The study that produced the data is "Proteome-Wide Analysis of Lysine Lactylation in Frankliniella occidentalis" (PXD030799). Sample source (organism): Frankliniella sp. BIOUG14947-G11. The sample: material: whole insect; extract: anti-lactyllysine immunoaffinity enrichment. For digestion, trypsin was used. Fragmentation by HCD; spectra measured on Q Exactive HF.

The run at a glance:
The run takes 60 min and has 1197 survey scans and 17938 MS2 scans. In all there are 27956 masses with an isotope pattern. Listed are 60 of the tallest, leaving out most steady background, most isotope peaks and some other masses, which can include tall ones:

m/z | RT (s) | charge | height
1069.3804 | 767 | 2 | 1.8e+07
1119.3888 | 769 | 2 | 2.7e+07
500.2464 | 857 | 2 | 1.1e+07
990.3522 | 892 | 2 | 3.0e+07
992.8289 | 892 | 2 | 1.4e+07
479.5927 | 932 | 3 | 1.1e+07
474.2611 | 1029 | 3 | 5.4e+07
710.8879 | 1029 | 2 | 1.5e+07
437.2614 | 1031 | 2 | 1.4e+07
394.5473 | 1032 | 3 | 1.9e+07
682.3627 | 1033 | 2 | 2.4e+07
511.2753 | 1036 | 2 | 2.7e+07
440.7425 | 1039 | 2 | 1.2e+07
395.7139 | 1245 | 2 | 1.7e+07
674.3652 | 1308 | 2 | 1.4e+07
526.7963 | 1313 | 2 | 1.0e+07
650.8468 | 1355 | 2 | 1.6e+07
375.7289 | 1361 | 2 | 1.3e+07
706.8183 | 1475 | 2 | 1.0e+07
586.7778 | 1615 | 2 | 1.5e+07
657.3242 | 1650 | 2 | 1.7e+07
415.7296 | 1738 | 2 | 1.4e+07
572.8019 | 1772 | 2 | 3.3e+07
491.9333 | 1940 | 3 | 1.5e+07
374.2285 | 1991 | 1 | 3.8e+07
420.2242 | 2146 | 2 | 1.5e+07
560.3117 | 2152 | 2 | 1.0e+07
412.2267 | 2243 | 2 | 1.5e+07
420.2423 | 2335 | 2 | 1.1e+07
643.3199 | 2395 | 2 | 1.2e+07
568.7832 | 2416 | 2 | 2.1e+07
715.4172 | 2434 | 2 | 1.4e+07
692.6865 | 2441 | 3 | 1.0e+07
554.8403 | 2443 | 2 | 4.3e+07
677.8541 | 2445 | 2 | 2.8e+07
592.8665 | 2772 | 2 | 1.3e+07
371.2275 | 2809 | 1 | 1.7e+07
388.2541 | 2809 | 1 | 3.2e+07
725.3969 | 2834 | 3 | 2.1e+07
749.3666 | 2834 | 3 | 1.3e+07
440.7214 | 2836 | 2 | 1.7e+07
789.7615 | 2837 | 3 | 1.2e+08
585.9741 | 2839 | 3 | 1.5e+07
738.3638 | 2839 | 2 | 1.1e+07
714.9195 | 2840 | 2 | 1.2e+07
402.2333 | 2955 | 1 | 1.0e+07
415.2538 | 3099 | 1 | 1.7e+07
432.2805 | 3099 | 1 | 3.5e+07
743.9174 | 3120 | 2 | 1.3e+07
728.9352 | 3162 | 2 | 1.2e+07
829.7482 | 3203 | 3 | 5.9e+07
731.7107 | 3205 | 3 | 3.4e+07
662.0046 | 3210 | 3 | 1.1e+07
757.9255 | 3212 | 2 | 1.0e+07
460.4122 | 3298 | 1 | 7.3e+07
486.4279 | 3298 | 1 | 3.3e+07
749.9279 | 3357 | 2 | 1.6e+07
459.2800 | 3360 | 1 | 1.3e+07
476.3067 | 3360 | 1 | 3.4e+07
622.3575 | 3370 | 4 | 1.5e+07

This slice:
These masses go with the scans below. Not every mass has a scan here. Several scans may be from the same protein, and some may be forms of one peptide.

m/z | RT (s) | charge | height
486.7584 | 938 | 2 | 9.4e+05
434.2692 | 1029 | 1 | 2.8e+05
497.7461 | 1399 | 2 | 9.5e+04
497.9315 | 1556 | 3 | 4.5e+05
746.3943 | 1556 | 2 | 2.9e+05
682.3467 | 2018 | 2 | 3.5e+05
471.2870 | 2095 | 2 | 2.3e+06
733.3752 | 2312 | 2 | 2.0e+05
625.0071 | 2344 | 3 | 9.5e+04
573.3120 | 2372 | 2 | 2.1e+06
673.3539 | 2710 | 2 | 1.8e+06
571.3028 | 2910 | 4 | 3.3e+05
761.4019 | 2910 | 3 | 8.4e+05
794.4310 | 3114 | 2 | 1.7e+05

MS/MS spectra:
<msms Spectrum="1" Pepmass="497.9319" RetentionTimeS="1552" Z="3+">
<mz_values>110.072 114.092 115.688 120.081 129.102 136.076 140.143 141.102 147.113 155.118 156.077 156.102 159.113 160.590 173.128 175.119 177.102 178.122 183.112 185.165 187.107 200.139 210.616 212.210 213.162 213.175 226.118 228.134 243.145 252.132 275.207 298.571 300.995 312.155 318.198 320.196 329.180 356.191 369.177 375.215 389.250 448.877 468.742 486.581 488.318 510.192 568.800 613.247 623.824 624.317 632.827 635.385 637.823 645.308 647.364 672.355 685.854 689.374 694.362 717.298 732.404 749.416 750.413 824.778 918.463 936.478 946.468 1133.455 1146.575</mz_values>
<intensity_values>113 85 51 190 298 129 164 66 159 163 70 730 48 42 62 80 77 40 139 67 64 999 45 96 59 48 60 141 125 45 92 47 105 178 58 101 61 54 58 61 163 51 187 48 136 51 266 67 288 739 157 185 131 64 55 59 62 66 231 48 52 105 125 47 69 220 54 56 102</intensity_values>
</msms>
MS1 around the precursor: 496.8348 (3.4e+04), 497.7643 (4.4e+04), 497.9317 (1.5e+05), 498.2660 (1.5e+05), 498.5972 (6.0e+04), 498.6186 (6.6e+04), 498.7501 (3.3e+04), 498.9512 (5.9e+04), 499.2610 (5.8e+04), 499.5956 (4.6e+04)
Assigned peaks: 147.113: y_1 +K | 275.207: y_2 +K | 389.250: y_3 +N | 488.318: y_4 +V | 635.385: y_5 +F | 318.198: y_5^2 | 750.413: y_6 +D | 936.478: y_8 +GE | 468.742: y_8^2 | 568.800: y_9^2 +K[Lactyl] | 632.827: y_10^2 +Q | 689.374: y_11^2 +I | 228.134: b_2 +NI | 356.191: b_3 +Q | 129.102: y_1-18 | 732.404: y_6-18 | 918.463: y_8-18 | 623.824: y_10-18^2 | 624.317: y_10-17^2 | 200.139: a_2 | 243.145: int(NK) | 329.180: int(QK[Lactyl]) | 120.081: imm F
Candidate sequences:
1. NIQK[Lactyl]GEDFVNKK, 90%
Source protein: Malate dehydrogenase (LOC113208789, A0A6J1STB9, Frankliniella occidentalis)

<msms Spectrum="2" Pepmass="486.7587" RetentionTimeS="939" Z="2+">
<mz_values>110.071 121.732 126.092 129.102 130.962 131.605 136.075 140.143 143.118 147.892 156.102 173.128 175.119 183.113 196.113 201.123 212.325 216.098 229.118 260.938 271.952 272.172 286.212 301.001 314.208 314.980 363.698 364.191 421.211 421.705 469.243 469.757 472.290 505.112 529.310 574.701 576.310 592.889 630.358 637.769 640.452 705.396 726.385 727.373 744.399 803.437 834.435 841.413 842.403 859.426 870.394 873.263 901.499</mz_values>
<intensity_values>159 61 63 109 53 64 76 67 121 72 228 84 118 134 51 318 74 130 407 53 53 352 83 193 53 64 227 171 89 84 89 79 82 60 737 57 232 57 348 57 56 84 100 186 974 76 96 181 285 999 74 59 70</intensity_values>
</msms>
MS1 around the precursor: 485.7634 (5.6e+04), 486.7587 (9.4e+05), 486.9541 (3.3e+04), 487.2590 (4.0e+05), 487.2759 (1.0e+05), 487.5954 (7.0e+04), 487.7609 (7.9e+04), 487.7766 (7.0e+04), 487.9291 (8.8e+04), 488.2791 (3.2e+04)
Assigned peaks: 175.119: y_1 +R | 272.172: y_2 +P | 472.290: y_3 +K[Lactyl] | 529.310: y_4 +G | 630.358: y_5 +T | 744.399: y_6 +N | 859.426: y_7 +D | 229.118: b_2 +ID | 726.385: y_6-18 | 727.373: y_6-17 | 363.698: y_6-18^2 | 364.191: y_6-17^2 | 841.413: y_7-18 | 842.403: y_7-17 | 421.211: y_7-18^2 | 421.705: y_7-17^2 | 201.123: a_2 | 216.098: int(NT)
Candidate sequences:
1. IDNTGK[Lactyl]PR, 90%
Source protein: 40S ribosomal protein S12 (LOC113208694, A0A6J1SSW2, Frankliniella occidentalis)

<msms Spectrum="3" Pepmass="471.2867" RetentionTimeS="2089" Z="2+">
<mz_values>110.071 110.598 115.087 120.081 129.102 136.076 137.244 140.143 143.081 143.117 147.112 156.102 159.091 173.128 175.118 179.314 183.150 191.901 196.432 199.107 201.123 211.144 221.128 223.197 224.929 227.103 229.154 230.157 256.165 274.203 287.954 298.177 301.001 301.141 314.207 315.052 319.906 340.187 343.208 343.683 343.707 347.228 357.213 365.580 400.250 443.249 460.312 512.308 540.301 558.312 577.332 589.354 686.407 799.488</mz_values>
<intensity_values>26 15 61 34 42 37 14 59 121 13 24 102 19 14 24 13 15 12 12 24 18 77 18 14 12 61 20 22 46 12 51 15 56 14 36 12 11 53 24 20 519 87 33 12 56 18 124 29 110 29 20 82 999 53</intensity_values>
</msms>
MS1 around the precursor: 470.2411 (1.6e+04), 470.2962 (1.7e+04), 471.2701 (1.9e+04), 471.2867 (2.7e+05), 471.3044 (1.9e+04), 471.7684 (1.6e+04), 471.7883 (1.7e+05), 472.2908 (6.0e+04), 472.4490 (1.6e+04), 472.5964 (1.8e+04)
Assigned peaks: 147.112: y_1 +K | 347.228: y_2 +K[Lactyl] | 460.312: y_3 +L | 589.354: y_4 +E | 686.407: y_5 +P | 343.707: y_5^2 | 799.488: y_6 +I | 400.250: y_6^2 | 143.081: b_2 +AA | 256.165: b_3 +I | 129.102: y_1-18 | 577.332: b_6-18 | 115.087: a_2 | 183.150: int(IP-28) | 199.107: int(PE-28) | 211.144: int(IP) | 227.103: int(PE) | 314.207: int(LK[Lactyl]) | 340.187: int(IPE) | 443.249: int(ELK[Lactyl]) | 540.301: int(PELK[Lactyl])
Candidate sequences:
1. AAIPELK[Lactyl]K, 90%
Source protein: Malate dehydrogenase (LOC113208789, A0A6J1STB9, Frankliniella occidentalis)

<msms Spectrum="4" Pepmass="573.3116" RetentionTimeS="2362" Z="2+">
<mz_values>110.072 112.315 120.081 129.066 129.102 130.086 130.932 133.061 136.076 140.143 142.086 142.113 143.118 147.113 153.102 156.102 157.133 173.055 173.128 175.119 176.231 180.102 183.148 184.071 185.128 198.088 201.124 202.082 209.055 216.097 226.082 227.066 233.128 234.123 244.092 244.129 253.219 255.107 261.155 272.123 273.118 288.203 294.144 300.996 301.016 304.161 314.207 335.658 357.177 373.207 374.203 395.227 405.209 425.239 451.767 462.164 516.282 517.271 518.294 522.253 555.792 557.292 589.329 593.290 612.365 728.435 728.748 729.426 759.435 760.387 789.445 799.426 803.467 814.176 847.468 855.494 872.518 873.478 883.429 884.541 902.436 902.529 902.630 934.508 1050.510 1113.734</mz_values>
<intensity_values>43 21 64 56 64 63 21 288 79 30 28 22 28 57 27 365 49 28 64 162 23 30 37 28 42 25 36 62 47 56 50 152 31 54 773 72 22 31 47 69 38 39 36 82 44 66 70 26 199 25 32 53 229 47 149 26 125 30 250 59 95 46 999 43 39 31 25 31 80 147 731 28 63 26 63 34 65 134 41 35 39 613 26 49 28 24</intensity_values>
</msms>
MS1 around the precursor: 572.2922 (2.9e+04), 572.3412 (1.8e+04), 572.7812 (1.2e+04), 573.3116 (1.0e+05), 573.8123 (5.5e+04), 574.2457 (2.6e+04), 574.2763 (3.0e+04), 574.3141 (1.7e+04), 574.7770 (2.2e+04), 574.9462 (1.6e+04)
Assigned peaks: 175.119: y_1 +R | 304.161: y_2 +E | 405.209: y_3 +T | 518.294: y_4 +L | 589.329: y_5 +A | 789.445: y_6 +K[Lactyl] | 395.227: y_6^2 | 902.529: y_7 +L | 451.767: y_7^2 | 244.092: b_2 +DQ | 357.177: b_3 +L | 557.292: b_4 +K[Lactyl] | 226.082: b_2-18 | 227.066: b_2-17 | 216.097: a_2 | 157.133: int(AL-28) | 185.128: int(AL) | 314.207: int(LK[Lactyl])
Candidate sequences:
1. DQLK[Lactyl]ALTER, 90%
Source protein: Malate dehydrogenase (LOC113208789, A0A6J1STB9, Frankliniella occidentalis)

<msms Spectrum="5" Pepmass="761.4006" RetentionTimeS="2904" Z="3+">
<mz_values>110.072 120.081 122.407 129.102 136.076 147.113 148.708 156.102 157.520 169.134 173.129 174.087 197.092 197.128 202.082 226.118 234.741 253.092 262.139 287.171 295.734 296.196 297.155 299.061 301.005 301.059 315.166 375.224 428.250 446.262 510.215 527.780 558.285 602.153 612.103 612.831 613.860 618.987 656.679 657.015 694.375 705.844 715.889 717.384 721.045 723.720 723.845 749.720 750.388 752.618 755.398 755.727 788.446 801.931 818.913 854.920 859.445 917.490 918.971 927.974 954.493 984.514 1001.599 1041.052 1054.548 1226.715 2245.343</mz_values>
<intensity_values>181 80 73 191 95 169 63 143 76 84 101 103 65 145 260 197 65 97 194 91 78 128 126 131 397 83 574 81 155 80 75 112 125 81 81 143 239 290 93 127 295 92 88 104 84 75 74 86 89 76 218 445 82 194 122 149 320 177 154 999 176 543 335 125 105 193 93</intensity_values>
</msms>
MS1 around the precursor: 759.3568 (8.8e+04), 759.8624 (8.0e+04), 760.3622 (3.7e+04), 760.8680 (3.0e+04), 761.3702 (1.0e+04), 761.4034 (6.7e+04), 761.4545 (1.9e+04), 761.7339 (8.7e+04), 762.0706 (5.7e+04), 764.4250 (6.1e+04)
Assigned peaks: 147.113: y_1 +K | 262.139: y_2 +D | 375.224: y_3 +L | 446.262: y_4 +A | 788.446: y_7 +AAK[Lactyl] | 917.490: y_8 +E | 1054.548: y_9 +H | 527.780: y_9^2 | 612.831: y_11^2 +GL | 801.931: y_15^2 | 859.445: y_16^2 +D | 927.974: y_17^2 +H | 984.514: y_18^2 +I | 656.679: y_18^3 | 1041.052: y_19^2 +L | 694.375: y_19^3 | 202.082: b_2 +NS | 315.166: b_3 +L | 428.250: b_4 +I | 558.285: b_11^2 | 818.913: b_16^2 | 918.971: b_17^2 +K[Lactyl] | 954.493: b_18^2 +A | 129.102: y_1-18 | 297.155: b_3-18 | 174.087: a_2 | 287.171: a_3 | 755.398: prec-18^3 | 755.727: prec-17^3 | 253.092: int(HD) | 110.072: imm H | 657.015: y_18^3 M+1
Candidate sequences:
1. NSLIHDGLAHGLHEAAK[Lactyl]ALDK, 90%
Source protein: 40S ribosomal protein S12 (LOC113208694, A0A6J1SSW2, Frankliniella occidentalis)

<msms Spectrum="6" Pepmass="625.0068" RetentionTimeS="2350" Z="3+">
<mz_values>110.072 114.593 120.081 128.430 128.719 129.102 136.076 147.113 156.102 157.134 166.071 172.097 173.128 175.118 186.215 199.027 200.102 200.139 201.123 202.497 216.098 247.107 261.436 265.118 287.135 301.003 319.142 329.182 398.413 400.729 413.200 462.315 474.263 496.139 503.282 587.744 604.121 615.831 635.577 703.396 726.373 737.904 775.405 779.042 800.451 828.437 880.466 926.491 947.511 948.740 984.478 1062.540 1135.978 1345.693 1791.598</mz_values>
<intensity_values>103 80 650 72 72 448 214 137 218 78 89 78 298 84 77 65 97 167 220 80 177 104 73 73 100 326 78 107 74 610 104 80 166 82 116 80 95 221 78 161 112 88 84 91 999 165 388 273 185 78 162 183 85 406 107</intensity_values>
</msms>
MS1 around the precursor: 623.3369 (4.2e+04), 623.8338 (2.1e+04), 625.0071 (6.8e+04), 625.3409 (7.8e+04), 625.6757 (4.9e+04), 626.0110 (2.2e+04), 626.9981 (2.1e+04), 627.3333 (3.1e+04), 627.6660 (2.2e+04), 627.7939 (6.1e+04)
Assigned peaks: 147.113: y_1 +K | 503.282: y_4 +DQL | 703.396: y_5 +K[Lactyl] | 800.451: y_6 +P | 400.729: y_6^2 | 947.511: y_7 +F | 474.263: y_7^2 | 1062.540: y_8 +D | 1345.693: y_11 +PSV | 880.466: y_15^2 | 201.123: b_2 +IS | 329.182: b_3 +Q | 926.491: b_9 | 129.102: y_1-18 | 828.437: y_14-17^2 | 173.128: a_2 | 200.102: int(QA) | 200.139: int(AK) | 216.098: int(SQ) | 287.135: int(SQA) | 413.200: int(PK[Lactyl]D) | 120.081: imm F
Candidate sequences:
1. ISQAKPSVDFPK[Lactyl]DQLK, 90%
Source protein: Malate dehydrogenase (LOC113208789, A0A6J1STB9, Frankliniella occidentalis)

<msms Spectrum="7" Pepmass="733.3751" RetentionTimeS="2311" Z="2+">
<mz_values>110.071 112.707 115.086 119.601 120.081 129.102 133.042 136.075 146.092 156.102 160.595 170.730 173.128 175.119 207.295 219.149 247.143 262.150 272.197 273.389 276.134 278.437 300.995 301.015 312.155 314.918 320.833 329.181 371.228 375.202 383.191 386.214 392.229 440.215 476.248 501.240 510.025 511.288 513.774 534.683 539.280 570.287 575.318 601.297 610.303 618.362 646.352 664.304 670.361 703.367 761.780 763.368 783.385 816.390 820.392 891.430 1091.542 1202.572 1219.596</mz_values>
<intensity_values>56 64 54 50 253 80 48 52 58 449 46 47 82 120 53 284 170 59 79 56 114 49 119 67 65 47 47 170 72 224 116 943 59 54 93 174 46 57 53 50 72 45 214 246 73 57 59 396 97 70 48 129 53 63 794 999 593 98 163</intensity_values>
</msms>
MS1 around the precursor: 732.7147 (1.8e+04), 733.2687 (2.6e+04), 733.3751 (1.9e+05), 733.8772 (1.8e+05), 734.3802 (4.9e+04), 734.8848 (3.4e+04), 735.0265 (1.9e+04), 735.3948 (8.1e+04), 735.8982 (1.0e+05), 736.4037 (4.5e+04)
Assigned peaks: 175.119: y_1 +R | 386.214: y_3 +PN | 501.240: y_4 +D | 664.304: y_5 +Y | 763.368: y_6 +V | 820.392: y_7 +G | 891.430: y_8 +A | 1091.542: y_9 +K[Lactyl] | 1219.596: y_10 +Q | 610.303: y_10^2 | 247.143: b_2 +VF | 375.202: b_3 +Q | 575.318: b_4 +K[Lactyl] | 646.352: b_5 +A | 703.367: b_6 +G | 1202.572: y_10-17 | 601.297: y_10-18^2 | 219.149: a_2 | 618.362: a_5 | 276.134: int(FQ) | 329.181: int(QK[Lactyl]) | 476.248: int(FQK[Lactyl]) | 120.081: imm F | 136.075: imm Y
Candidate sequences:
1. VFQK[Lactyl]AGVYDPNR, 90%
Source protein: Malate dehydrogenase (LOC113208789, A0A6J1STB9, Frankliniella occidentalis)

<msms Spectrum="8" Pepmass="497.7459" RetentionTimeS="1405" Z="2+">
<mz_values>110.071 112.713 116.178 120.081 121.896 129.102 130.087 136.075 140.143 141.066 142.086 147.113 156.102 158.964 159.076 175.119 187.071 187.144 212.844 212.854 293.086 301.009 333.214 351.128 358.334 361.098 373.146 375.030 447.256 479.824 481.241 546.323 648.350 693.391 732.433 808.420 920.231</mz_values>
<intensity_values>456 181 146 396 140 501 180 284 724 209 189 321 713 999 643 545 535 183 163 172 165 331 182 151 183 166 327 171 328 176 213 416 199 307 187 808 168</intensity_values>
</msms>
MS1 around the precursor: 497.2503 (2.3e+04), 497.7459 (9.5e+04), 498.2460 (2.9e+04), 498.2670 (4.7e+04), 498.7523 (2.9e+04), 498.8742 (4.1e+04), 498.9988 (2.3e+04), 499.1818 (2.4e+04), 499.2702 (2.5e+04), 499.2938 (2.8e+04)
Assigned peaks: 147.113: y_1 +K | 333.214: y_2 +K[Carboxymethyl] | 447.256: y_3 +N | 546.323: y_4 +V | 693.391: y_5 +F | 808.420: y_6 +D | 187.071: b_2 +GE | 129.102: y_1-18 | 130.087: y_1-17 | 159.076: a_2 | 120.081: imm F
Candidate sequences:
1. GEDFVNK[Carboxymethyl]K, 75%
2. anything else, 25%
Source protein: Malate dehydrogenase (LOC113208789, A0A6J1STB9, Frankliniella occidentalis), if the peptide is right

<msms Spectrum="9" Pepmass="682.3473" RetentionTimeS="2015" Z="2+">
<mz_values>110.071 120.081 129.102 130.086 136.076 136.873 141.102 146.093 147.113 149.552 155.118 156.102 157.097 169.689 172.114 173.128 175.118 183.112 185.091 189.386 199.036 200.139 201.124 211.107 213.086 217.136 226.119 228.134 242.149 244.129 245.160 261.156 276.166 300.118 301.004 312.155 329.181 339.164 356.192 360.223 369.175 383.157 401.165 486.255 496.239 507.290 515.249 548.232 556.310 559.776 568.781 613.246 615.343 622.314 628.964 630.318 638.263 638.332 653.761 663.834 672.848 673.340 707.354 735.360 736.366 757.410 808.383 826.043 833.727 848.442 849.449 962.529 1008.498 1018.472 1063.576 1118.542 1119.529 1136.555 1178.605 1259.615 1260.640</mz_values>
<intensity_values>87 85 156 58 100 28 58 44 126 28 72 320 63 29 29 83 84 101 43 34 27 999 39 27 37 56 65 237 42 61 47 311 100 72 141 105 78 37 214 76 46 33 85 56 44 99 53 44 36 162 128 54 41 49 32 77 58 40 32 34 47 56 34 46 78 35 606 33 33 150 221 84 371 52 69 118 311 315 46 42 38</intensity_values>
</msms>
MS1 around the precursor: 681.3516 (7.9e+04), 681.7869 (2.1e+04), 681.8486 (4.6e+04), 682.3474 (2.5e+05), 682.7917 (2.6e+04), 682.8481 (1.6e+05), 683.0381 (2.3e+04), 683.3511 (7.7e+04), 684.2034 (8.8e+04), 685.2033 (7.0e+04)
Against scan 1, the neutral mass is about 128.09 Da lighter. Recurring here: scan 1's b_2, b_3 and y_1. Shifted by that mass: scan 1's y_3 to 261.156 (y_2 here), y_4 to 360.223 (y_3 here), y_5 to 507.290 (y_4 here), y_6 to 622.314 (y_5 here), y_8 to 808.383 (y_7 here).
Assigned peaks: 147.113: y_1 +K | 261.156: y_2 +N | 360.223: y_3 +V | 507.290: y_4 +F | 622.314: y_5 +D | 808.383: y_7 +GE | 1008.498: y_8 +K[Lactyl] | 1136.555: y_9 +Q | 568.781: y_9^2 | 228.134: b_2 +NI | 356.192: b_3 +Q | 556.310: b_4 +K[Lactyl] | 129.102: y_1-18 | 130.086: y_1-17 | 244.129: y_2-17 | 496.239: y_8-17^2 | 1118.542: y_9-18 | 1119.529: y_9-17 | 559.776: y_9-18^2 | 211.107: b_2-17 | 339.164: b_3-17 | 200.139: a_2 | 673.340: prec-18^2 | 242.149: int(IQ) | 329.181: int(QK[Lactyl]) | 515.249: int(QK[Lactyl]GE) | 120.081: imm F
Candidate sequences:
1. NIQK[Lactyl]GEDFVNK, 90%
Source protein: Malate dehydrogenase (LOC113208789, A0A6J1STB9, Frankliniella occidentalis)

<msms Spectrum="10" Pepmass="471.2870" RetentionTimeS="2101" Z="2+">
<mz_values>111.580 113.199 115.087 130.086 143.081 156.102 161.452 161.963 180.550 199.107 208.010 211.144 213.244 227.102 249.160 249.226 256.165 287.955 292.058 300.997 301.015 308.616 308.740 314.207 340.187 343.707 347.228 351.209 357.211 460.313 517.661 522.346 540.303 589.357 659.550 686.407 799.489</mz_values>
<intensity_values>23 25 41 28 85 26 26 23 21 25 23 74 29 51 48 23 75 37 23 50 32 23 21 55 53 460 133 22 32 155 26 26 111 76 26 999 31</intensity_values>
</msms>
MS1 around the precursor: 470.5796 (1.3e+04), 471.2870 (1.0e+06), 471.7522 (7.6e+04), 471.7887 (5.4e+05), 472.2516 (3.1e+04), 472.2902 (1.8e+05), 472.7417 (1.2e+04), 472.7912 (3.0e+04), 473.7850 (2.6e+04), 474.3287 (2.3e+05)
The same precursor as scan 3 and at about the same time. Shared peaks include scan 3's b_2, b_3, y_2, y_3, y_4, y_5, y_5^2 and y_6.
Assigned peaks: 347.228: y_2 +K[Lactyl]K | 460.313: y_3 +L | 589.357: y_4 +E | 686.407: y_5 +P | 343.707: y_5^2 | 799.489: y_6 +I | 143.081: b_2 +AA | 256.165: b_3 +I | 130.086: y_1-17 | 115.087: a_2 | 199.107: int(PE-28) | 211.144: int(IP) | 227.102: int(PE) | 314.207: int(LK[Lactyl]) | 340.187: int(IPE) | 540.303: int(PELK[Lactyl])
Candidate sequences:
1. AAIPELK[Lactyl]K, 85%
2. AAIPELKK[Lactyl], 5%
The fragments leave the site open.
Source protein: Malate dehydrogenase (LOC113208789, A0A6J1STB9, Frankliniella occidentalis)

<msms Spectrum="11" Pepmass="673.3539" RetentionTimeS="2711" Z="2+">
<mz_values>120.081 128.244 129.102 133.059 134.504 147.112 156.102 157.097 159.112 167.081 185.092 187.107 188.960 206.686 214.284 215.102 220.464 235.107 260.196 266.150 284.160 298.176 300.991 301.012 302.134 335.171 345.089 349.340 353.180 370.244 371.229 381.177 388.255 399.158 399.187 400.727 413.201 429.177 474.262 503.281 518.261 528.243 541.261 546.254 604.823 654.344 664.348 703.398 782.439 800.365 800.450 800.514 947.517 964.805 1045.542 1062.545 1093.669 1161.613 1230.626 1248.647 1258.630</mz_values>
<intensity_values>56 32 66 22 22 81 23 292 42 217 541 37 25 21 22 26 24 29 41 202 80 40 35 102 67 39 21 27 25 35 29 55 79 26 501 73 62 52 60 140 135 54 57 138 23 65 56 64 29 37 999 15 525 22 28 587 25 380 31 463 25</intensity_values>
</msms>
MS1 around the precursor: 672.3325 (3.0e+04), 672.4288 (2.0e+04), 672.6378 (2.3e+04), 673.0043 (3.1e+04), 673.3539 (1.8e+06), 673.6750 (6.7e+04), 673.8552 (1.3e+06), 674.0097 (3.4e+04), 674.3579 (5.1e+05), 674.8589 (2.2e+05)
Compared with scan 6, this peptide measures about 527.31 Da lighter. Shared peaks include scan 6's y_1, y_4, y_5, y_6, y_6^2, y_7, y_7^2 and y_8. Shifted by that mass: that scan's b_9 to 399.187 (b_4 here).
Assigned peaks: 147.112: y_1 +K | 260.196: y_2 +L | 388.255: y_3 +Q | 503.281: y_4 +D | 703.398: y_5 +K[Lactyl] | 800.450: y_6 +P | 400.727: y_6^2 | 947.517: y_7 +F | 474.262: y_7^2 | 1062.545: y_8 +D | 1161.613: y_9 +V | 1248.647: y_10 +S | 185.092: b_2 +PS | 284.160: b_3 +V | 399.187: b_4 +D | 546.254: b_5 +F | 129.102: y_1-18 | 370.244: y_3-18 | 371.229: y_3-17 | 782.439: y_6-18 | 1230.626: y_10-18 | 167.081: b_2-18 | 266.150: b_3-18 | 381.177: b_4-18 | 528.243: b_5-18 | 157.097: a_2 | 518.261: a_5 | 664.348: prec-18^2 | 159.112: int(SV-28) | 187.107: int(SV) | 215.102: int(VD) | 298.176: int(PK[Lactyl]) | 302.134: int(SVD) | 413.201: int(PK[Lactyl]D) | 541.261: int(PK[Lactyl]DQ) | 654.344: int(PK[Lactyl]DQL) | 120.081: imm F
Candidate sequences:
1. PSVDFPK[Lactyl]DQLK, 90%
Source protein: Malate dehydrogenase (LOC113208789, A0A6J1STB9, Frankliniella occidentalis)

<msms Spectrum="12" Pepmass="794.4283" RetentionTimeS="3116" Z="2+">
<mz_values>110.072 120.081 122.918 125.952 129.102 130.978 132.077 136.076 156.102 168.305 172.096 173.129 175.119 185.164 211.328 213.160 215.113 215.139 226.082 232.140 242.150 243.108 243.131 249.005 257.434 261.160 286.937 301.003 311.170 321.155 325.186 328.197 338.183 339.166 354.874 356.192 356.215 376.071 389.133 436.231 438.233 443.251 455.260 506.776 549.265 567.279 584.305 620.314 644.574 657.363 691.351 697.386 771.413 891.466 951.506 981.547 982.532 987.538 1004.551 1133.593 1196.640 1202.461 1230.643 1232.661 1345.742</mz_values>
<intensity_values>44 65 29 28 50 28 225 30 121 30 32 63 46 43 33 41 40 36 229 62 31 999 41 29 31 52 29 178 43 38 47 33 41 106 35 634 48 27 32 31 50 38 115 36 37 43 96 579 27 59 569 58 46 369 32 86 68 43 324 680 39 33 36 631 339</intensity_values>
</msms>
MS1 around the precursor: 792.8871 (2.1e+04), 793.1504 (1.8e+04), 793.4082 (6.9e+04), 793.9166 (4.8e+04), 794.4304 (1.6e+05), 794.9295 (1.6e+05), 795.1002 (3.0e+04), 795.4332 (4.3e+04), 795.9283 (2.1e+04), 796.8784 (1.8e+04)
Assigned peaks: 175.119: y_1 +R | 232.140: y_2 +G | 436.231: y_4 +GF | 620.314: y_6 +PS | 691.351: y_7 +A | 891.466: y_8 +K[Lactyl] | 1004.551: y_9 +L | 1133.593: y_10 +E | 1232.661: y_11 +V | 1345.742: y_12 +I | 243.108: b_2 +NQ | 356.192: b_3 +I | 455.260: b_4 +V | 584.305: b_5 +E | 697.386: b_6 +L | 226.082: b_2-17 | 338.183: b_3-18 | 339.166: b_3-17 | 438.233: b_4-17 | 567.279: b_5-17 | 951.506: b_8-17 | 215.113: a_2 | 328.197: a_3 | 185.164: int(IV-28) | 213.160: int(IV) | 242.150: int(QI) | 443.251: int(ELK[Lactyl]) | 120.081: imm F
Candidate sequences:
1. NQIVELK[Lactyl]APSGFGR, 90%
Source protein: Uncharacterized protein LOC113217885 (LOC113217885, A0A6J1TKB4, Frankliniella occidentalis)

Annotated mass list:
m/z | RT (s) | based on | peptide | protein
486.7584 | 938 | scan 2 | IDNTGK[Lactyl]PR | 40S ribosomal protein S12 (A0A6J1SSW2)
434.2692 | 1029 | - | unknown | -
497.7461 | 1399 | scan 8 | GEDFVNK[Carboxymethyl]K (uncertain) | Malate dehydrogenase (A0A6J1STB9), if the peptide is right
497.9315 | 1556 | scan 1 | NIQK[Lactyl]GEDFVNKK | Malate dehydrogenase (A0A6J1STB9)
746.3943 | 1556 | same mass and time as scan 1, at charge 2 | NIQK[Lactyl]GEDFVNKK | Malate dehydrogenase (A0A6J1STB9)
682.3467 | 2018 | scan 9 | NIQK[Lactyl]GEDFVNK | Malate dehydrogenase (A0A6J1STB9)
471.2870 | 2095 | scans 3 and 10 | AAIPELK[Lactyl]K | Malate dehydrogenase (A0A6J1STB9)
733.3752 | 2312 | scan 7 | VFQK[Lactyl]AGVYDPNR | Malate dehydrogenase (A0A6J1STB9)
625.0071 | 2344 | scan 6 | ISQAKPSVDFPK[Lactyl]DQLK | Malate dehydrogenase (A0A6J1STB9)
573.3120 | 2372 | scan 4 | DQLK[Lactyl]ALTER | Malate dehydrogenase (A0A6J1STB9)
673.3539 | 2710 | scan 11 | PSVDFPK[Lactyl]DQLK | Malate dehydrogenase (A0A6J1STB9)
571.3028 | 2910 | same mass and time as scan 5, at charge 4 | NSLIHDGLAHGLHEAAK[Lactyl]ALDK | 40S ribosomal protein S12 (A0A6J1SSW2)
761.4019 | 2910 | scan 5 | NSLIHDGLAHGLHEAAK[Lactyl]ALDK | 40S ribosomal protein S12 (A0A6J1SSW2)
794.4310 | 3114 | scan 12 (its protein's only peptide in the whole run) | NQIVELK[Lactyl]APSGFGR | Uncharacterized protein LOC113217885 (A0A6J1TKB4) (rests on one peptide)

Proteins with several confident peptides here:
- Scans 1, 3, 4, 6, 7, 9, 10 and 11: 7 peptides of Malate dehydrogenase (LOC113208789, A0A6J1STB9, Frankliniella occidentalis). These scans cover residues 158-169, 213-233 and 322-341 of its 341 residues. Scan 8 may belong here too.
- Scans 2 and 5: 2 peptides of 40S ribosomal protein S12 (LOC113208694, A0A6J1SSW2, Frankliniella occidentalis). These scans cover residues 32-52 and 102-109 of its 142 residues.